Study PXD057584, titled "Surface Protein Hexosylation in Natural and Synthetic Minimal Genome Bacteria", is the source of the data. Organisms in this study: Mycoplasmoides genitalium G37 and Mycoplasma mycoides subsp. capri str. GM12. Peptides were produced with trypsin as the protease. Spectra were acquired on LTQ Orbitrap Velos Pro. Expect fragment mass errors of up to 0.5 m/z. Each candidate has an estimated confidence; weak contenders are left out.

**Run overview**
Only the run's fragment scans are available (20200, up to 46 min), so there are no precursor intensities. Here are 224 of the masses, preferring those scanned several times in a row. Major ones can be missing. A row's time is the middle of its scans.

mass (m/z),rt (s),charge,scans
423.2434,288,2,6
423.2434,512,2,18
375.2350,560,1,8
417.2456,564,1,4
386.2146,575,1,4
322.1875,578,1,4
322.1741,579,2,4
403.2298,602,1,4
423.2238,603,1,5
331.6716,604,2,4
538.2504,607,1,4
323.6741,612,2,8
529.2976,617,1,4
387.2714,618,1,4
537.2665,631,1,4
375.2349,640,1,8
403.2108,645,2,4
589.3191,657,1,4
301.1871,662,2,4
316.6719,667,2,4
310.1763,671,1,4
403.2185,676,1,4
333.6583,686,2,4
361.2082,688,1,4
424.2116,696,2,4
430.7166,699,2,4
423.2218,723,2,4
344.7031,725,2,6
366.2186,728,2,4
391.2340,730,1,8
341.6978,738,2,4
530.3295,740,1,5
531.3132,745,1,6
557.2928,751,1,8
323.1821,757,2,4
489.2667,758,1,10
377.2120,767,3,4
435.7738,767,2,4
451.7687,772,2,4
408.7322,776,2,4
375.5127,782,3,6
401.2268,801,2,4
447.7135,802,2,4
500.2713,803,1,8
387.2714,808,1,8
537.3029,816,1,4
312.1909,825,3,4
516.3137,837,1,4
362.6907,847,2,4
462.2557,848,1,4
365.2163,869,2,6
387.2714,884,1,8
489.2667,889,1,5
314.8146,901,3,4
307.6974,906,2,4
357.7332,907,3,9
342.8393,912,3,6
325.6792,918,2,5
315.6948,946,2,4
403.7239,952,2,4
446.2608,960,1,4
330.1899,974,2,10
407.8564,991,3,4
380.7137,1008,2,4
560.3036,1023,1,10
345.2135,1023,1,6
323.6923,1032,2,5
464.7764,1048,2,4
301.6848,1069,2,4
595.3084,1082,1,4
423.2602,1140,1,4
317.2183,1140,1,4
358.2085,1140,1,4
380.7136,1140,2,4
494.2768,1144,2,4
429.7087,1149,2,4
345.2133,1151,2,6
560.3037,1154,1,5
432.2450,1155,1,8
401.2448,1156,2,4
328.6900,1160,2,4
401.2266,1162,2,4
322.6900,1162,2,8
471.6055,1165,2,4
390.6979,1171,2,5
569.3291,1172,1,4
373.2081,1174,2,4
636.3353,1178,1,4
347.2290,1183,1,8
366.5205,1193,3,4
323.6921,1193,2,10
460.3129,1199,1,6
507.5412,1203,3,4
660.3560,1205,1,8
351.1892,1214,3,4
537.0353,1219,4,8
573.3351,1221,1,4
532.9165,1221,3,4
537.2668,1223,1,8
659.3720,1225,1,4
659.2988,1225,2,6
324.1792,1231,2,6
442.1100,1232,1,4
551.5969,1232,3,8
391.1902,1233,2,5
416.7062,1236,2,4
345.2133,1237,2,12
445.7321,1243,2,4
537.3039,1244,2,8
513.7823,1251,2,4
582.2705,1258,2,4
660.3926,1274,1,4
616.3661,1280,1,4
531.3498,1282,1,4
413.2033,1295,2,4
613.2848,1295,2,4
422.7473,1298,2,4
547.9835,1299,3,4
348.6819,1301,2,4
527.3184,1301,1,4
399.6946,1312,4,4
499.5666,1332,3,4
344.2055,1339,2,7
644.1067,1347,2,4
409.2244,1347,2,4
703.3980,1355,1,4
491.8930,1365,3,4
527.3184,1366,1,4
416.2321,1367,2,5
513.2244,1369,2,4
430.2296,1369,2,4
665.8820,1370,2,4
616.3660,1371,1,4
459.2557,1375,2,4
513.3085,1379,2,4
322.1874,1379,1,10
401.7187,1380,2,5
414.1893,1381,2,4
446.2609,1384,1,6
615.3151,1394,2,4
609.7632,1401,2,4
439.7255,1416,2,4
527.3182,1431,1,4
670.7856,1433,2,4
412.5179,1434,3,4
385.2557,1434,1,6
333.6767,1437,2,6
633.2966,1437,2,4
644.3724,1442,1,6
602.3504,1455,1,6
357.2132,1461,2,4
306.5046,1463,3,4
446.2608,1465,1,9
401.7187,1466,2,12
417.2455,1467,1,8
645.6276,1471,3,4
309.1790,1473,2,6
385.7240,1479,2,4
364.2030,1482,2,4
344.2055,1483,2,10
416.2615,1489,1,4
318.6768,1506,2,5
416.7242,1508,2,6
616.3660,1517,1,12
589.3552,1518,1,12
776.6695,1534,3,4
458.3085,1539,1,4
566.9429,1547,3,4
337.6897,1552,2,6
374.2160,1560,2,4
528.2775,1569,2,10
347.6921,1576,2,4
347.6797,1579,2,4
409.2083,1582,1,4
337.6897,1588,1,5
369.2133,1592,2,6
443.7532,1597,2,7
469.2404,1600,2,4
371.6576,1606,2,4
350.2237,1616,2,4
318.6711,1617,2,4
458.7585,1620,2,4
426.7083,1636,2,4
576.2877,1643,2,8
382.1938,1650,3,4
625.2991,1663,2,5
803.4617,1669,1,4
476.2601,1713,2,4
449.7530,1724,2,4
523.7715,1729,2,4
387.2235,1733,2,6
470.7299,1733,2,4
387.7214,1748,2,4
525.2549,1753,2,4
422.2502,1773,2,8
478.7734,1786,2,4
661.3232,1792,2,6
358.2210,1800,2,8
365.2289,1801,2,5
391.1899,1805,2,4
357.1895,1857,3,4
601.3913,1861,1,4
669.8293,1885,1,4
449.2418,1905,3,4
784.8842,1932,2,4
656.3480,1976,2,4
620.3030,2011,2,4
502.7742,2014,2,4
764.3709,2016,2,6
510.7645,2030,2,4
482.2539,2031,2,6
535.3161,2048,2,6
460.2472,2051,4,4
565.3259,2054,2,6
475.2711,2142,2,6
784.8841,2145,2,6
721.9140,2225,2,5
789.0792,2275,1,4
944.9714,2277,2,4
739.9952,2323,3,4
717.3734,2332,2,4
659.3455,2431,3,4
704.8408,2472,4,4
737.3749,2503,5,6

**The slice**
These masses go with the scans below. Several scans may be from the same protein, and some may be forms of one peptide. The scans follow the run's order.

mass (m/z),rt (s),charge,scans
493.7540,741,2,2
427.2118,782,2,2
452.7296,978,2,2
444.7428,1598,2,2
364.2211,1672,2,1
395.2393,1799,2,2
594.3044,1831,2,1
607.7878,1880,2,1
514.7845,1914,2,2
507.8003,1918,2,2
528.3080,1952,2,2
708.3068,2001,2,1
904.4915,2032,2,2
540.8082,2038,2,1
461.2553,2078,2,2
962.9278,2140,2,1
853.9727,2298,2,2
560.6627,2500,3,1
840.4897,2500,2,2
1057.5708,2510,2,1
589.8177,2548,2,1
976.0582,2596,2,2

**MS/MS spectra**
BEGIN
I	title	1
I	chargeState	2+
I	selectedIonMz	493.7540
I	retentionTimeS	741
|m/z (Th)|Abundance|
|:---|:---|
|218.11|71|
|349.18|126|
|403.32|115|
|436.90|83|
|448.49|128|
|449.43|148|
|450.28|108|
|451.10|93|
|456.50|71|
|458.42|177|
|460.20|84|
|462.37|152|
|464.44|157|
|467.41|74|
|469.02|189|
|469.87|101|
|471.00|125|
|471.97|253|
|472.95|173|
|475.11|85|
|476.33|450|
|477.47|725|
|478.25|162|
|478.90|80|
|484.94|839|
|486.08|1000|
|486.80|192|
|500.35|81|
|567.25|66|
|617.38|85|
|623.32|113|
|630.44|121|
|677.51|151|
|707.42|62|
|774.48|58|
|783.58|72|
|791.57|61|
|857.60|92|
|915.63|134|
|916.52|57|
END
Putative peptide: GGGNANLAQGK [75%] or something unlisted [25%]
From: Alanine--tRNA ligase (alaS, P61704, Mycoplasma mycoides), if the peptide is right
Assignments: y4 at 403.32; y9(2+) at 436.90; p-18(2+) at 484.94; b7-17 at 567.25; y6 at 630.44; b9 at 783.58

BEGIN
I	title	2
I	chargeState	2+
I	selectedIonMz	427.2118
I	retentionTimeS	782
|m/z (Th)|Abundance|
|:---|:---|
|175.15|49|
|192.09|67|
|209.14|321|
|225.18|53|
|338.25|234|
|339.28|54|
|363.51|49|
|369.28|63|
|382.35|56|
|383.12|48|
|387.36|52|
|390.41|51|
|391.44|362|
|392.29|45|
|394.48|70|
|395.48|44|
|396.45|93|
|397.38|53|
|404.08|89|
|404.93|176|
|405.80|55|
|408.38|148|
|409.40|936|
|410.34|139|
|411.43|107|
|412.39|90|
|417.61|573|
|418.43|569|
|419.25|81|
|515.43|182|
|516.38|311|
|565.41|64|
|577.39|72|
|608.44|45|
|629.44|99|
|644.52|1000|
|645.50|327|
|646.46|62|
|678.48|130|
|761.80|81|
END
Putative peptide: SHIPEDR [90%]
From: ABC transporter family protein (TS59_0010, A0AAE2JT38, Mycoplasma mycoides)
Assignments: y1 at 175.15; b2 at 225.18; b3 at 338.25; y4 at 516.38; y5 at 629.44

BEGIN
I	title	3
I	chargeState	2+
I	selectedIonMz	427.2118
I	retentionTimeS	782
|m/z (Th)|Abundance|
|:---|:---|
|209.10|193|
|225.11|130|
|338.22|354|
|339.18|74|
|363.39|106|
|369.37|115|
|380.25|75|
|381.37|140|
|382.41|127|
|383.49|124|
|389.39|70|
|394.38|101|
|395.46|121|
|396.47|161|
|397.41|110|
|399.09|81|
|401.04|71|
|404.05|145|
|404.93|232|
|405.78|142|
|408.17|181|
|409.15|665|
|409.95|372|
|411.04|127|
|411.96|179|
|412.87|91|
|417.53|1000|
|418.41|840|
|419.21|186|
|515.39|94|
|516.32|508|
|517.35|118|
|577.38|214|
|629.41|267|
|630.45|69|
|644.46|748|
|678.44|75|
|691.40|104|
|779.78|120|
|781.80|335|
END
The same precursor as scan 2 and at about the same time. The peaks in common include scan 2's b2, b3, y4 and y5.
Putative peptide: SHIPEDR [95%]
From: ABC transporter family protein (TS59_0010, A0AAE2JT38, Mycoplasma mycoides)
Assignments: b2 at 225.11; b3 at 338.22; y3 at 419.21; y4 at 516.32; y4 M+1 at 517.35; y5 at 629.41; y5 M+1 at 630.45

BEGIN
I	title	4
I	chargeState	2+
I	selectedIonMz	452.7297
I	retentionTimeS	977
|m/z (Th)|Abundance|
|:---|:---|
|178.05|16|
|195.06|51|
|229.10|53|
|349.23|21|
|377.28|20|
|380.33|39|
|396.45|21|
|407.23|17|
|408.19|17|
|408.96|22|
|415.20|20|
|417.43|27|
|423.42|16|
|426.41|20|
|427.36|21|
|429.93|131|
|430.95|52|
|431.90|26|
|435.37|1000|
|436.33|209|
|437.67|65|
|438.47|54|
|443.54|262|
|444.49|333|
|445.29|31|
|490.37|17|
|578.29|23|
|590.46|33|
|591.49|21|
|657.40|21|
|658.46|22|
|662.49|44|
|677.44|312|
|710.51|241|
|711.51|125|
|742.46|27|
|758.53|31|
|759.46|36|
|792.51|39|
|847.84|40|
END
Putative peptide: GHGEYITK [55%] or something unlisted [45%]
From: Ribonuclease 3 (rnc, Q6MTC9, Mycoplasma mycoides), if the peptide is right
Assignments: b2 at 195.06; p-18(2+) at 443.54; b6 at 657.40; y6 at 710.51; y6 M+1 at 711.51; b7 at 758.53

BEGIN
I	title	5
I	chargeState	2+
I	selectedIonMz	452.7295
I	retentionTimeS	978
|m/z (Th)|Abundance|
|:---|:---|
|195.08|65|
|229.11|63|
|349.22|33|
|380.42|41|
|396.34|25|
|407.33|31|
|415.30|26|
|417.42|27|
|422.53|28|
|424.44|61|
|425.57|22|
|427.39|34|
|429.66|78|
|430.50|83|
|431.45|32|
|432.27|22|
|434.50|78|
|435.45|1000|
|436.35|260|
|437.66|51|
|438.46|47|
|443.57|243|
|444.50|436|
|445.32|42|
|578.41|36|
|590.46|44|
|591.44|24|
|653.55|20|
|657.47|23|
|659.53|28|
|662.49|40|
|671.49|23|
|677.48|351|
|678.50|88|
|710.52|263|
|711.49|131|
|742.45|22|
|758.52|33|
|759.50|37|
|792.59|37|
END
Putative peptide: GHGEYITK [98%]
From: Ribonuclease 3 (rnc, Q6MTC9, Mycoplasma mycoides)
Assignments: b2 at 195.08; p-18(2+) at 443.57; b6 at 657.47; y6 at 710.52; y6 M+1 at 711.49; b7 at 758.52

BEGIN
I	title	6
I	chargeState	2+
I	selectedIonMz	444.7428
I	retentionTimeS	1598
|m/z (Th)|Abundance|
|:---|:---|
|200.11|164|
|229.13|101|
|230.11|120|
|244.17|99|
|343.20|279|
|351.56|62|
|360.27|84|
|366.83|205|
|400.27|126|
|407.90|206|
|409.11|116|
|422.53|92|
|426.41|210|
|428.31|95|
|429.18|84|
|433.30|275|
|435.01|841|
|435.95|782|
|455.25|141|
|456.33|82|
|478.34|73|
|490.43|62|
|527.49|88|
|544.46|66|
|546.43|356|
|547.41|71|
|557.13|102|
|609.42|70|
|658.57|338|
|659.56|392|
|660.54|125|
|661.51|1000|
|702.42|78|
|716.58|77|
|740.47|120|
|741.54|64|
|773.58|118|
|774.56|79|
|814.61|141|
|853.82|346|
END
Putative peptide: NDLITANK [99%]
From: Alanine--tRNA ligase (alaS, P61704, Mycoplasma mycoides)
Assignments: b2 at 230.11; y2-17 at 244.17; b3 at 343.20; a4 at 428.31; y4 at 433.30; b4 at 456.33; y5 at 546.43; y5 M+1 at 547.41; y6 at 659.56; y6 M+1 at 660.54

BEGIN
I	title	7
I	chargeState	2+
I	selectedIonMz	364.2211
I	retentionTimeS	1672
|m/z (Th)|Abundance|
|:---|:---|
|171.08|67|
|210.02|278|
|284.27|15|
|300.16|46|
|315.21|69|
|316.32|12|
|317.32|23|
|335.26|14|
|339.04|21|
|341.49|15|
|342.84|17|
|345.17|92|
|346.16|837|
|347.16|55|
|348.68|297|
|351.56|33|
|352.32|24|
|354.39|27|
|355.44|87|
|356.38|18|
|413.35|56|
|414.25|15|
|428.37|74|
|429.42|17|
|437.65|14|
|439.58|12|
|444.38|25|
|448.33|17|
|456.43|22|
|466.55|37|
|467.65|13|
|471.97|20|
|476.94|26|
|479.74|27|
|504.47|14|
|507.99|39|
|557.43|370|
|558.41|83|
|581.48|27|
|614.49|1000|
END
Putative peptide: IGELPAK [98%]
From: ABC transporter family protein (TS59_0010, A0AAE2JT38, Mycoplasma mycoides)
Assignments: b2 at 171.08; b3 at 300.16; y3 at 315.21; p-18(2+) at 355.44; b4 at 413.35; b4 M+1 at 414.25; y4 at 428.37; y4 M+1 at 429.42; y5 at 557.43; y5 M+1 at 558.41; b6 at 581.48; y6 at 614.49

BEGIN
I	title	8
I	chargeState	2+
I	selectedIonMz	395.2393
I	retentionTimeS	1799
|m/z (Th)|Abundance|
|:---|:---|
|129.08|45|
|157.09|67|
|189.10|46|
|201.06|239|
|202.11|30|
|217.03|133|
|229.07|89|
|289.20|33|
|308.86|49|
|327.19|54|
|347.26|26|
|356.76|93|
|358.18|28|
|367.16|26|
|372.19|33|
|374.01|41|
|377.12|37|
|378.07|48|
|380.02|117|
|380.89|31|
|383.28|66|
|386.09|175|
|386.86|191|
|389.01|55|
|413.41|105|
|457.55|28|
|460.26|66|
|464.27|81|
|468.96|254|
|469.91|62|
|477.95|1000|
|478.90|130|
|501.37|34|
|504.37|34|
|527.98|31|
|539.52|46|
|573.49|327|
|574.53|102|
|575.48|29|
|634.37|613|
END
Putative peptide: SEILISK [40%] or something unlisted [60%]
From: Prolyl oligopeptidase family protein (TS59_0918, A0AAE2EIR5, Mycoplasma mycoides), if the peptide is right
Assignments: y1-18 at 129.08; a2 at 189.10; b2 at 217.03; y3 at 347.26; p-18(2+) at 386.09; y4 at 460.26; y5 at 573.49; y5 M+1 at 574.53

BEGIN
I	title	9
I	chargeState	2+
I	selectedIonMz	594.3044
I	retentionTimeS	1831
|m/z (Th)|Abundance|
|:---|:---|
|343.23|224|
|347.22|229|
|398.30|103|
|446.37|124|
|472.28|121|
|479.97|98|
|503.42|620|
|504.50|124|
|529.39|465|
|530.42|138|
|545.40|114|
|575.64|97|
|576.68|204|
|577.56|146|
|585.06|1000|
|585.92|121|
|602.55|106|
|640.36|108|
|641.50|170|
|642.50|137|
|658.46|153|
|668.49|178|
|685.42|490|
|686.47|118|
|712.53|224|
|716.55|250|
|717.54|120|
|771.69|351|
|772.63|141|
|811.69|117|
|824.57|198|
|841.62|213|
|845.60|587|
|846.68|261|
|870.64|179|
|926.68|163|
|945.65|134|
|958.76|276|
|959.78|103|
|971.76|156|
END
Putative peptide: NDIENVGVTAR [99%]
From: Alanine--tRNA ligase (alaS, P61704, Mycoplasma mycoides)
Assignments: b3 at 343.23; y3 at 347.22; y4 at 446.37; b4 at 472.28; y9(2+) at 479.97; y5 at 503.42; y5 M+1 at 504.50; p-18(2+) at 585.06; y6 at 602.55; b6-17 at 668.49; b6 at 685.42; b6 M+1 at 686.47; y7 at 716.55; y7 M+1 at 717.54; b8-17 at 824.57; b8 at 841.62; y8 at 845.60; y8 M+1 at 846.68; y9 at 958.76; y9 M+1 at 959.78

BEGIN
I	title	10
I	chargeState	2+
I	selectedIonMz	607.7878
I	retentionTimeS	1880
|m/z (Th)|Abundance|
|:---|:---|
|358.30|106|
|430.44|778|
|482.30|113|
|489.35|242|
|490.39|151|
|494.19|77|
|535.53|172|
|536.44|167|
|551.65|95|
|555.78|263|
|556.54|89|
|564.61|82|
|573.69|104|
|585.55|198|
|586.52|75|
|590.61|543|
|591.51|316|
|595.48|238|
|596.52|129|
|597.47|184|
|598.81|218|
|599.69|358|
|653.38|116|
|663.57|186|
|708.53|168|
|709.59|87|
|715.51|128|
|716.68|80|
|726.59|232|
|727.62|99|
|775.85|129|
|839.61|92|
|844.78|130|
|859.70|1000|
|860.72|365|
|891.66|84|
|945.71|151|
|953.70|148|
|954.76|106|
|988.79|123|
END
Putative peptide: FNNLEGYETK [70%] or something unlisted [30%]
From: Alanine--tRNA ligase (alaS, P61704, Mycoplasma mycoides), if the peptide is right
Assignments: b3-18 at 358.30; b4 at 489.35; y5 at 597.47; p-18(2+) at 598.81; y6-18 at 708.53; y6-18 M+1 at 709.59; y6 at 726.59; y6 M+1 at 727.62; y7 at 839.61; y8 at 953.70; y8 M+1 at 954.76

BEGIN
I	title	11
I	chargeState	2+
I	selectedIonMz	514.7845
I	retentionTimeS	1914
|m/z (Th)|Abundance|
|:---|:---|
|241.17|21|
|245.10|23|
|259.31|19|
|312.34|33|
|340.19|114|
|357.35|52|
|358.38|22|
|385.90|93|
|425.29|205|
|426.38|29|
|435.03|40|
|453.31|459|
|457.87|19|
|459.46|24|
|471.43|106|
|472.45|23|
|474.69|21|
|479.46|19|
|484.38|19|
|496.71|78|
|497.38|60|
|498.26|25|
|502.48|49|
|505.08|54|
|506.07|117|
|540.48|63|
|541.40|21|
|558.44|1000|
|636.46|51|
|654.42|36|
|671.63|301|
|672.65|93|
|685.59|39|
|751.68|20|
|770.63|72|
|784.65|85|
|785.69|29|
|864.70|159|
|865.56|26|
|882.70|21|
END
Putative peptide: EEVISNPIK [99%]
From: ABC transporter family protein (TS59_0010, A0AAE2JT38, Mycoplasma mycoides)
Assignments: b2-18 at 241.17; b2 at 259.31; b3-18 at 340.19; y3 at 357.35; y7(2+) at 385.90; b4-18 at 453.31; y4 or b4 at 471.43; p-18(2+) at 506.07; y5 at 558.44; b6-18 at 654.42; y6 at 671.63; y6 M+1 at 672.65; y7 at 770.63; b8-18 at 864.70

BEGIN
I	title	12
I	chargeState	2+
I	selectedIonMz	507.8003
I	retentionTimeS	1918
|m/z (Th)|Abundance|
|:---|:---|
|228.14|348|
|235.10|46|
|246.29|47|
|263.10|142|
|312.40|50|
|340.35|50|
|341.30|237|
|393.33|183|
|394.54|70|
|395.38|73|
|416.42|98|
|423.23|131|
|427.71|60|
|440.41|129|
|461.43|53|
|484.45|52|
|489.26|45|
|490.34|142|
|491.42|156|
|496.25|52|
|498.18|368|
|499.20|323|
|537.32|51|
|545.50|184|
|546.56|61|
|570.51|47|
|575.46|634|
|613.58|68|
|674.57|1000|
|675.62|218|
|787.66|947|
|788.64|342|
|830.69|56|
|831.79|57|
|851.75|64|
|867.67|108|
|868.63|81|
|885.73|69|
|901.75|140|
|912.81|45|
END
Putative peptide: INIVNSNIK [99%]
From: ABC transporter family protein (TS59_0010, A0AAE2JT38, Mycoplasma mycoides)
Assignments: b2 at 228.14; b3 at 341.30; b4-17 at 423.23; b4 at 440.41; y4 at 461.43; b5-17 at 537.32; y5 at 575.46; a6 at 613.58; y6 at 674.57; y6 M+1 at 675.62; y7 at 787.66; y7 M+1 at 788.64; b8-17 at 851.75; y8 at 901.75

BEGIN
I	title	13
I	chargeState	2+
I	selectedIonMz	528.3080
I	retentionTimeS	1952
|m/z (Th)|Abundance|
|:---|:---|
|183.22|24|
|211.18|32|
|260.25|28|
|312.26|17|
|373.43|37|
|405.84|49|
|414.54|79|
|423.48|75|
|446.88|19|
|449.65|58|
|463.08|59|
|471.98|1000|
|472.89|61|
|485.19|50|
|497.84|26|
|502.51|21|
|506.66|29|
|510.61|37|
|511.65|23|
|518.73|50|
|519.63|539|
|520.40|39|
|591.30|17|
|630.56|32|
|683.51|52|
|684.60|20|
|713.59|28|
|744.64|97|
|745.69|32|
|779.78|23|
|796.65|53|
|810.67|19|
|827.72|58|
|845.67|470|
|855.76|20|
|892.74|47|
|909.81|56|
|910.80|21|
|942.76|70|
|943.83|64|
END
Putative peptide: LPTNQELLK [99%]
From: Alanine--tRNA ligase (alaS, P61704, Mycoplasma mycoides)
Assignments: b2 at 211.18; y2 at 260.25; y3 at 373.43; y7(2+) at 423.48; y8(2+) at 471.98; y4 at 502.51; p-18(2+) at 519.63; y5 at 630.56; b6 at 683.51; b6 M+1 at 684.60; y6 at 744.64; y6 M+1 at 745.69; b7 at 796.65; y7-18 at 827.72; y7 at 845.67; b8-17 at 892.74; b8 at 909.81; b8 M+1 at 910.80; y8 at 942.76

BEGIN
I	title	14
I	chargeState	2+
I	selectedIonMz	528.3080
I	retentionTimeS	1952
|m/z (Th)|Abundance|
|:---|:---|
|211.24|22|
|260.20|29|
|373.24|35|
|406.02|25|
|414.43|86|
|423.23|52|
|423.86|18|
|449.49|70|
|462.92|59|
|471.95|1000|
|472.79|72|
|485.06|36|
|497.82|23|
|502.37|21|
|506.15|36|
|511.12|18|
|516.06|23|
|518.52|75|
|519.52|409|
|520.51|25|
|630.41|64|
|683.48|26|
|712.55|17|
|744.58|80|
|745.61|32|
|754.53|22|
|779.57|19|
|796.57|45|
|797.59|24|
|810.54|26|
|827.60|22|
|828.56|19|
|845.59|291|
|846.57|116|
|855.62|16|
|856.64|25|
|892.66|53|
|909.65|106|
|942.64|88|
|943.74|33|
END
The same precursor as scan 13 and at about the same time. Recurring here: that scan's b8, y2, y4, y5, y6, y7, y8 and y8(2+).
Putative peptide: LPTNQELLK [99%]
From: Alanine--tRNA ligase (alaS, P61704, Mycoplasma mycoides)
Assignments: b2 at 211.24; y2 at 260.20; y7-18(2+) at 414.43; y8(2+) at 471.95; y4 at 502.37; p-18(2+) at 519.52; y5 at 630.41; b6 at 683.48; y6 at 744.58; y6 M+1 at 745.61; b7-17 at 779.57; b7 at 796.57; b7 M+1 at 797.59; y7-18 at 827.60; y7 at 845.59; y7 M+1 at 846.57; b8-17 at 892.66; b8 at 909.65; y8 at 942.64; y8 M+1 at 943.74

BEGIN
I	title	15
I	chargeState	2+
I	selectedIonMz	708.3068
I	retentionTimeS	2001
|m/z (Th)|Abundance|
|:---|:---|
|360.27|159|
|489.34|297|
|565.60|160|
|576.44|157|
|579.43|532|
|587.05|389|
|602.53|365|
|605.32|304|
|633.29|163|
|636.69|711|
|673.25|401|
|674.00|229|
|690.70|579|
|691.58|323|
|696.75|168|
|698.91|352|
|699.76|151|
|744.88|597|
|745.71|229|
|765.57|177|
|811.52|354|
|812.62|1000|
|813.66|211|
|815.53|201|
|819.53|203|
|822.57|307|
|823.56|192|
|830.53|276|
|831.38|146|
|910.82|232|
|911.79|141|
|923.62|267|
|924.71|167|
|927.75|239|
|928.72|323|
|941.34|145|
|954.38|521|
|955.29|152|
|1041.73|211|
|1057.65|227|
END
Putative peptide: ESEFTGWSETSR [90%]
From: Alanine--tRNA ligase (alaS, P61704, Mycoplasma mycoides)
Assignments: b5-18 at 576.44; y5 at 579.43; b6-18 at 633.29; y6 at 765.57; b7-18 at 819.53; y7 at 822.57; y7 M+1 at 823.56; y8 at 923.62; y8 M+1 at 924.71

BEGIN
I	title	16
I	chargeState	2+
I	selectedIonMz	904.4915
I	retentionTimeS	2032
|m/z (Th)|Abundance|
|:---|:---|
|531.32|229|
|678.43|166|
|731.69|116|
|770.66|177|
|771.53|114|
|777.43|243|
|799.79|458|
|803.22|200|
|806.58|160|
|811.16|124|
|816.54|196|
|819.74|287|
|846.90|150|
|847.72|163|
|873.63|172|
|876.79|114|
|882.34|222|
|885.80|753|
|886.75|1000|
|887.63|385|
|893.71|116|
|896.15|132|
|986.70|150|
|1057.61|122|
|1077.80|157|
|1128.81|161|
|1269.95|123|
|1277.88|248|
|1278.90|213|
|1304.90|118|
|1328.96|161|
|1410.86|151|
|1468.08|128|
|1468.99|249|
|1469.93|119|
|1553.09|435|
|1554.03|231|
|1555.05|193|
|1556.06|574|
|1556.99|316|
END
Putative peptide: VRPGEIVAVAGVEGNGQR [90%]
From: ABC transporter family protein (TS59_0010, A0AAE2JT38, Mycoplasma mycoides)
Assignments: y5 at 531.32; y8 at 816.54; a9 at 893.71; y10 at 986.70; y11 at 1057.61; y13 at 1269.95; b13 at 1277.88; b13 M+1 at 1278.90; y16 at 1553.09; y16 M+1 at 1554.03

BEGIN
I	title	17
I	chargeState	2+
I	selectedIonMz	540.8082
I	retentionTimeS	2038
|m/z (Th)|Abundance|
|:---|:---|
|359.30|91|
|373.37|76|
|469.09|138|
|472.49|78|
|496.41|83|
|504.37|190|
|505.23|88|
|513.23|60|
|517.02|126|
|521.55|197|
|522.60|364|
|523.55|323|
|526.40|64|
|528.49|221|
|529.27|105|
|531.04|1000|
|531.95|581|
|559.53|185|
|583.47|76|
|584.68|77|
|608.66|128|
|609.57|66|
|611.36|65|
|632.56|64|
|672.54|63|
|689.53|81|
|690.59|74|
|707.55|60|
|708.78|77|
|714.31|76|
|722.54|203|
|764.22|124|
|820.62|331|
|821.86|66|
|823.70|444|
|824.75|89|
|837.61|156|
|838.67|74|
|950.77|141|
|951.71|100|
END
Putative peptide: SGITYSVVVR [98%]
From: Large ribosomal subunit protein bL19 (rplS, Q6MTI0, Mycoplasma mycoides)
Assignments: b4 at 359.30; y3 at 373.37; y8(2+) at 469.09; y4 at 472.49; b5-18 at 504.37; b5 at 522.60; y5 at 559.53; y6 at 722.54; y7 at 823.70; y7 M+1 at 824.75

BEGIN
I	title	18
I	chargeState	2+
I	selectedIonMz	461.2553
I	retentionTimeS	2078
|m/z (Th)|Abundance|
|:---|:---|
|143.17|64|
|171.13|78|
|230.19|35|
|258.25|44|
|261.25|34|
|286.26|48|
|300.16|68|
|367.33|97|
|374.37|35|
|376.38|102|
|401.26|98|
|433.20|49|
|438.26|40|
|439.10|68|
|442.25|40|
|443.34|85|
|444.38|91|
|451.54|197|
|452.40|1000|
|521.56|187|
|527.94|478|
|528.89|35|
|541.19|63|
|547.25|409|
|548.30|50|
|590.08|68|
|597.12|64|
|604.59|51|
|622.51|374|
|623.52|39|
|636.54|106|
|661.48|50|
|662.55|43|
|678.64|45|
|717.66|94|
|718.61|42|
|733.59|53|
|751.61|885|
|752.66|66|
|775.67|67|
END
Putative peptide: GLETFNIK [99%]
From: ABC transporter family protein (TS59_0010, A0AAE2JT38, Mycoplasma mycoides)
Assignments: a2 at 143.17; b2 at 171.13; y4(2+) at 261.25; b3 at 300.16; y6-18(2+) at 367.33; y3 at 374.37; y6(2+) at 376.38; b4 at 401.26; p-18(2+) at 452.40; y4 at 521.56; y5-18 at 604.59; y5 at 622.51; y5 M+1 at 623.52; y6-18 at 733.59; y6 at 751.61; y6 M+1 at 752.66; b7 at 775.67

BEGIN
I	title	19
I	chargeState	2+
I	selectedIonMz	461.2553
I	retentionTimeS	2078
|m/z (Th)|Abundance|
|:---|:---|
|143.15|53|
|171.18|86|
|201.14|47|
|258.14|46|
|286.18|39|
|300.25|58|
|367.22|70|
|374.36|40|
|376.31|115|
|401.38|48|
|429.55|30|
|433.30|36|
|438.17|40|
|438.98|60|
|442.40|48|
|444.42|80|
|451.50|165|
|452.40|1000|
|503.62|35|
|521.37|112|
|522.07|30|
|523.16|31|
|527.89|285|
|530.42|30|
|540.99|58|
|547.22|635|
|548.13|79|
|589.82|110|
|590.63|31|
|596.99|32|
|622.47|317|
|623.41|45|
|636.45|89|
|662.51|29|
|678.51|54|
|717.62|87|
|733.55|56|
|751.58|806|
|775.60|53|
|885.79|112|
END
The same precursor as scan 18 and at about the same time. Recurring here: scan 18's b3, b4, b7, y3, y4, y5, y6 and y6(2+).
Putative peptide: GLETFNIK [99%]
From: ABC transporter family protein (TS59_0010, A0AAE2JT38, Mycoplasma mycoides)
Assignments: a2 at 143.15; b2 at 171.18; b3 at 300.25; y3 at 374.36; y6(2+) at 376.31; b4 at 401.38; p-18(2+) at 452.40; y4 at 521.37; b5-18 at 530.42; y5 at 622.47; y5 M+1 at 623.41; b6 at 662.51; y6-18 at 733.55; y6 at 751.58; b7 at 775.60

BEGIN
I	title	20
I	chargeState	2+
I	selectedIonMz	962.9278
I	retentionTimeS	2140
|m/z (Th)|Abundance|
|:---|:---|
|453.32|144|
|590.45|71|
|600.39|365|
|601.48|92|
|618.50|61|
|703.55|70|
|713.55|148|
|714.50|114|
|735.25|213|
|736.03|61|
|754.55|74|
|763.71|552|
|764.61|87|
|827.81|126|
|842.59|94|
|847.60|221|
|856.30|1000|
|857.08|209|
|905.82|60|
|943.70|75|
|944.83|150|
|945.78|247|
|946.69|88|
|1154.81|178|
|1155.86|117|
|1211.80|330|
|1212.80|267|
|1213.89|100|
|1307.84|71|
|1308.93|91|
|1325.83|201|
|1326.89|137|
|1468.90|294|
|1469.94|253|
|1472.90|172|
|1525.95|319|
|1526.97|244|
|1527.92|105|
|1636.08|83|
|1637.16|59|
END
Putative peptide: DVGQGPC[+57.0215]GPNTEIFYDR [99%]
From: Alanine--tRNA ligase (alaS, P61704, Mycoplasma mycoides)
Assignments: y3 at 453.32; y4 at 600.39; y4 M+1 at 601.48; y5 at 713.55; b7 at 714.50; y12(2+) at 735.25; b8-17 at 754.55; y13(2+) at 763.71; y14(2+) at 827.81; y6 at 842.59; y15(2+) at 856.30; y16(2+) at 905.82; y7 at 943.70; y9 at 1154.81; y9 M+1 at 1155.86; y10 at 1211.80; b13-18 at 1307.84; b13 at 1325.83; b13 M+1 at 1326.89; y12 at 1468.90; y12 M+1 at 1469.94; b14 at 1472.90; y13 at 1525.95; y13 M+1 at 1526.97; b15 at 1636.08; b15 M+1 at 1637.16

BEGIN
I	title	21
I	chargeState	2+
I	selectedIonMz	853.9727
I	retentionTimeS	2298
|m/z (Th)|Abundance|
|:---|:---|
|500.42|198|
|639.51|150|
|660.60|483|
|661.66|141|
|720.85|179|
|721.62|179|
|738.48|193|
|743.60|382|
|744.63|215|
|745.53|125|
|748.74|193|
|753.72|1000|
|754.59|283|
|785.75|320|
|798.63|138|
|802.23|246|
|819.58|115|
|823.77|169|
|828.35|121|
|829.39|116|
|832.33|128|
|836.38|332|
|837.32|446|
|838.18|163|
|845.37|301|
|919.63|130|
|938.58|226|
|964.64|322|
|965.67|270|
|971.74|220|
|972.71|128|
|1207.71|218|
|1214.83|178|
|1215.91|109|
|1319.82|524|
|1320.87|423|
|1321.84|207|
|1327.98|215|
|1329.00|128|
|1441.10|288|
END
Putative peptide: HEILNELDKN[+0.9840]LVIR [98%]
From: Prolyl oligopeptidase family protein (TS59_0918, A0AAE2EIR5, Mycoplasma mycoides)
Assignments: y4 at 500.42; y6 at 743.60; y6 M+1 at 744.63; y13(2+) at 785.75; p-18(2+) at 845.37; b8 at 964.64; y8 at 971.74; y8 M+1 at 972.71; b10 at 1207.71; y10 at 1214.83; y10 M+1 at 1215.91; y11 at 1327.98; y11 M+1 at 1329.00; y12 at 1441.10

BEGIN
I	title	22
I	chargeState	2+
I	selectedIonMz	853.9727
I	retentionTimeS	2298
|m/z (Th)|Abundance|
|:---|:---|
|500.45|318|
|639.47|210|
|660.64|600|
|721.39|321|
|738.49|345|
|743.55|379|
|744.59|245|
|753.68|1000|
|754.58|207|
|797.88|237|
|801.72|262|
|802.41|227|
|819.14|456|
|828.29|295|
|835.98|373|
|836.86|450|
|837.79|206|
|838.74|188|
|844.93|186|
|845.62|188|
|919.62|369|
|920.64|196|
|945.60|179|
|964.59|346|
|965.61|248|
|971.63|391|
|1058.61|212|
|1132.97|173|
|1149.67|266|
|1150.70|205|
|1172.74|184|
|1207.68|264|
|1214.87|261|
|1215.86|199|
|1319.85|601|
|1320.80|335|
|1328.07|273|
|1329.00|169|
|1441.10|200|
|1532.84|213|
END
Same precursor as scan 21 and at about the same time. Recurring here: that scan's b8, b10, y4, y6, y8, y10 and y12.
Putative peptide: HEILNELDKN[+0.9840]LVIR [95%]
From: Prolyl oligopeptidase family protein (TS59_0918, A0AAE2EIR5, Mycoplasma mycoides)
Assignments: y4 at 500.45; y12(2+) at 721.39; y6 at 743.55; p-18(2+) at 844.93; b8 at 964.59; b8 M+1 at 965.61; y8 at 971.63; b10 at 1207.68; y10 at 1214.87; y10 M+1 at 1215.86; y12 at 1441.10; b13 at 1532.84

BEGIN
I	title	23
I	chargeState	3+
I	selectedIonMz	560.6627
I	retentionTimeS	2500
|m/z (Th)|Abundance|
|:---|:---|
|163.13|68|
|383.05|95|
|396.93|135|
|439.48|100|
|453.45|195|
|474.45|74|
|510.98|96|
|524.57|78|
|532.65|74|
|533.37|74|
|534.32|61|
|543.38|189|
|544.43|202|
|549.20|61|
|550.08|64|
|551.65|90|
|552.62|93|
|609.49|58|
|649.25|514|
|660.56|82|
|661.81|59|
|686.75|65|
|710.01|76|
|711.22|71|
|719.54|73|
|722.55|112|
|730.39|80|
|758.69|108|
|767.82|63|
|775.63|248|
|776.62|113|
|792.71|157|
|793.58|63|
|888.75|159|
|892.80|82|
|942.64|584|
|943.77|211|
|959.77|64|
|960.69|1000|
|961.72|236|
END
Putative peptide: FPLHSPIIDSVTLIK [99%]
From: Large ribosomal subunit protein bL19 (rplS, Q6MTI0, Mycoplasma mycoides)
Assignments: b7(2+) at 396.93; b8(2+) at 453.45; y4 at 474.45; b9(2+) at 510.98; y10(2+) at 550.08; y6 at 660.56; y7 at 775.63; y7 M+1 at 776.62; b7 at 792.71; b7 M+1 at 793.58; y8 at 888.75

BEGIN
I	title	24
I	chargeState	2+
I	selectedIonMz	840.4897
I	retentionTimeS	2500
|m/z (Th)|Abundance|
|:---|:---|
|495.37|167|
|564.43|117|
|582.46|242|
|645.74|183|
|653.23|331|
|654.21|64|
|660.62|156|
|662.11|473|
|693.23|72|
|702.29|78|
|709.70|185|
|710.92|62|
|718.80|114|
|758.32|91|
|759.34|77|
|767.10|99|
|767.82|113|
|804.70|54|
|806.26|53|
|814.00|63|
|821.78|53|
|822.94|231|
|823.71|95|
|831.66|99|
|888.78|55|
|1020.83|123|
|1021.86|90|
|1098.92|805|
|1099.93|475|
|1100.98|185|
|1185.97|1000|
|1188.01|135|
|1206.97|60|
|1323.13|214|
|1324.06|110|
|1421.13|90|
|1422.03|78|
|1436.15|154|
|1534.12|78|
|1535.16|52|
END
Putative peptide: FPLHSPIIDSVTLIK [99%]
From: Large ribosomal subunit protein bL19 (rplS, Q6MTI0, Mycoplasma mycoides)
Assignments: b4 at 495.37; b5-18 at 564.43; b5 at 582.46; y12-18(2+) at 653.23; y6 at 660.62; y12(2+) at 662.11; y13-18(2+) at 709.70; y13(2+) at 718.80; y14-18(2+) at 758.32; y14(2+) at 767.10; p-18(2+) at 831.66; y8 at 888.78; b9 at 1020.83; b9 M+1 at 1021.86; y10 at 1098.92; y10 M+1 at 1099.93; y11 at 1185.97; b11 at 1206.97; y12 at 1323.13; y12 M+1 at 1324.06; b13 at 1421.13; b13 M+1 at 1422.03; y13 at 1436.15; b14 at 1534.12; b14 M+1 at 1535.16

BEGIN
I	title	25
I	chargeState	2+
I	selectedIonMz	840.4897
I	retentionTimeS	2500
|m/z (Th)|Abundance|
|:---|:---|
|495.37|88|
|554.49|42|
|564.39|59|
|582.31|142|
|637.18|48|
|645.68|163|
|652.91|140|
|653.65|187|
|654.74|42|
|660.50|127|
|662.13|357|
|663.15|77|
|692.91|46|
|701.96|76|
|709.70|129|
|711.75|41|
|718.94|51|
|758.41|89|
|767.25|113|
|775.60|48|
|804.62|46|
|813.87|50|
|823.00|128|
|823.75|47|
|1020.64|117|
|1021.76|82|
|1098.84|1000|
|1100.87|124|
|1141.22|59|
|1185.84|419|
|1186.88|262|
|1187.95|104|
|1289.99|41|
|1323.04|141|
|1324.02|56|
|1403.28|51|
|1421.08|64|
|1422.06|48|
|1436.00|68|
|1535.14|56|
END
The same precursor as scan 24 and at about the same time. Shared peaks include that scan's b13, y6, y10, y11, y12, y12(2+), y13 and y14(2+).
Putative peptide: FPLHSPIIDSVTLIK [99%]
From: Large ribosomal subunit protein bL19 (rplS, Q6MTI0, Mycoplasma mycoides)
Assignments: b4 at 495.37; b5-18 at 564.39; b5 at 582.31; b12-18(2+) at 645.68; y12-18(2+) at 652.91; y6 at 660.50; y12(2+) at 662.13; y13-18(2+) at 709.70; y14(2+) at 767.25; y7 at 775.60; b9 at 1020.64; b9 M+1 at 1021.76; y10 at 1098.84; y11 at 1185.84; y11 M+1 at 1186.88; y12 at 1323.04; y12 M+1 at 1324.02; b13 at 1421.08; b13 M+1 at 1422.06; y13 at 1436.00

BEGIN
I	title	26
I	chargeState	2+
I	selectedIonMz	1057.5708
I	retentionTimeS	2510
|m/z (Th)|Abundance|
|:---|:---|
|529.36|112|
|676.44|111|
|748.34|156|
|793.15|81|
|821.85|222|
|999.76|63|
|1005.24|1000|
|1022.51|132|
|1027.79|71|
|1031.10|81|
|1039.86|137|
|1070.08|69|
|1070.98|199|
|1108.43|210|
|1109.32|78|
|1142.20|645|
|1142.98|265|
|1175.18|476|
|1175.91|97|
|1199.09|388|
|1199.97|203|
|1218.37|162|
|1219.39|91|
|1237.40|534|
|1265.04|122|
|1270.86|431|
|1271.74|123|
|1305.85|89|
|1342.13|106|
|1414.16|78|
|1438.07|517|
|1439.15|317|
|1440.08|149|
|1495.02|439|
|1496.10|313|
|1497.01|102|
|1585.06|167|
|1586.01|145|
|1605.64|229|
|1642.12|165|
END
Putative peptide: unidentified

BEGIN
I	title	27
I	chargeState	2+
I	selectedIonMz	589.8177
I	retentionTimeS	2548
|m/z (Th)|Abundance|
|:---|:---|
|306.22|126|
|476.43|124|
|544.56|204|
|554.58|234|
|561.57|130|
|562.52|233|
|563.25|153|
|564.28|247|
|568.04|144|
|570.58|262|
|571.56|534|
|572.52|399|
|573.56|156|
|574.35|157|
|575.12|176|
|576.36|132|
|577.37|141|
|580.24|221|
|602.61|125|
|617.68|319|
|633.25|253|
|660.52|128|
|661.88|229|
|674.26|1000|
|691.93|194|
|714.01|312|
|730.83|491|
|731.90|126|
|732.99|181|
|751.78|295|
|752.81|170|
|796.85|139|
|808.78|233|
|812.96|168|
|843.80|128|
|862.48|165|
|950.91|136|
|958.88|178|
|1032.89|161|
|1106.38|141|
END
Putative peptide: GYDLLEN[+0.9840]IIK [90%]
From: Alanine--tRNA ligase (alaS, P61704, Mycoplasma mycoides)
Assignments: b5-18 at 544.56; y9(2+) at 561.57; b5 at 562.52; y5 at 617.68; y6 at 730.83; y6 M+1 at 731.90; y7 at 843.80; y8 at 958.88; b9 at 1032.89

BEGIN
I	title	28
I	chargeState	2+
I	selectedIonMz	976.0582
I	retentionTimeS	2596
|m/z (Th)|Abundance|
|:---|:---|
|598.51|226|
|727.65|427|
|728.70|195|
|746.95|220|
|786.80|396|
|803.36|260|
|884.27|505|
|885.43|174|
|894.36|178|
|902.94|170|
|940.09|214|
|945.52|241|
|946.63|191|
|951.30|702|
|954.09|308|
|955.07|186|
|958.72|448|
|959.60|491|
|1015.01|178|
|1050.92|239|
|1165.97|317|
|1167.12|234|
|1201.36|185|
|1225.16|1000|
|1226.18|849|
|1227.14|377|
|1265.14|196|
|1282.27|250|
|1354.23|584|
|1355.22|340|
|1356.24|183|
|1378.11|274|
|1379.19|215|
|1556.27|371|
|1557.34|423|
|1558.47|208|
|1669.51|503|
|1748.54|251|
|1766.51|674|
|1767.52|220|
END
Putative peptide: [+57.0215]-KPLSDEPILDVINLTVK [25%] or K[+57.0215]PLSDEPILDVINLTVK [15%] or KPLSD[+57.0215]EPILDVINLTVK [10%] or something unlisted [50%]
Positional isomers that this scan does not fully resolve.
From: ABC transporter family protein (TS59_0010, A0AAE2JT38, Mycoplasma mycoides), if the peptide is right
Assignments (first sequence): b5 at 598.51; b6 at 727.65; b6 M+1 at 728.70; y7 at 786.80; b14(2+) at 803.36; y9 at 1015.01; b9 at 1050.92; b10 at 1165.97; b10 M+1 at 1167.12; y11 at 1225.16; y11 M+1 at 1226.18; y12 at 1354.23; y12 M+1 at 1355.22; b12 at 1378.11; b12 M+1 at 1379.19; y14 at 1556.27; y14 M+1 at 1557.34

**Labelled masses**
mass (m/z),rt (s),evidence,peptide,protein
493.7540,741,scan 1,GGGNANLAQGK (uncertain),"alaS, if the peptide is right"
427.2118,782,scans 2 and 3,SHIPEDR,ABC transporter family protein (A0AAE2JT38)
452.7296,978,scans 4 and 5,GHGEYITK,rnc
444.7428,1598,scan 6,NDLITANK,alaS
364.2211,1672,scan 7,IGELPAK,ABC transporter family protein (A0AAE2JT38)
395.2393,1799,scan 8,SEILISK (only a guess),"Prolyl oligopeptidase family protein (A0AAE2EIR5), if the peptide is right"
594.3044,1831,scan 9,NDIENVGVTAR,alaS
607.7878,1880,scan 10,FNNLEGYETK (uncertain),"alaS, if the peptide is right"
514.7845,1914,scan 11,EEVISNPIK,ABC transporter family protein (A0AAE2JT38)
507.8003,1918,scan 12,INIVNSNIK,ABC transporter family protein (A0AAE2JT38)
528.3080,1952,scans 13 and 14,LPTNQELLK,alaS
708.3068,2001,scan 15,ESEFTGWSETSR,alaS
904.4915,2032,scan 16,VRPGEIVAVAGVEGNGQR,ABC transporter family protein (A0AAE2JT38)
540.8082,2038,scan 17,SGITYSVVVR,rplS
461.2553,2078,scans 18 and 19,GLETFNIK,ABC transporter family protein (A0AAE2JT38)
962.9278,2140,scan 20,DVGQGPC[+57.0215]GPNTEIFYDR,alaS
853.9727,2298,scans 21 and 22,HEILNELDKN[+0.9840]LVIR,Prolyl oligopeptidase family protein (A0AAE2EIR5)
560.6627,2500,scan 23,FPLHSPIIDSVTLIK,rplS
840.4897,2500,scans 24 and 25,FPLHSPIIDSVTLIK,rplS
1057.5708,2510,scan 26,unassigned,-
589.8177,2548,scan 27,GYDLLEN[+0.9840]IIK,alaS
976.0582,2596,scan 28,[+57.0215]-KPLSDEPILDVINLTVK (only a guess),"ABC transporter family protein (A0AAE2JT38), if the peptide is right"

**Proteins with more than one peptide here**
- Scans 2, 3, 7, 11, 12, 16, 18 and 19: 6 peptides of ABC transporter family protein (TS59_0010, A0AAE2JT38, Mycoplasma mycoides). These scans cover residues 75-83, 284-309, 331-339, 347-353 and 493-499 of its 538 residues. Scan 28 may belong here too.
- Scans 6, 9, 13, 14, 15, 20 and 27: 6 peptides of Alanine--tRNA ligase (alaS, P61704, Mycoplasma mycoides). These scans cover residues 73-83, 162-178, 382-391, 465-476, 613-621 and 788-795 of its 896 residues. Scans 1 and 10 may belong here too.
- Scans 17, 23, 24 and 25: 2 peptides of Large ribosomal subunit protein bL19 (rplS, Q6MTI0, Mycoplasma mycoides). These scans cover residues 60-69 and 81-95 of its 130 residues.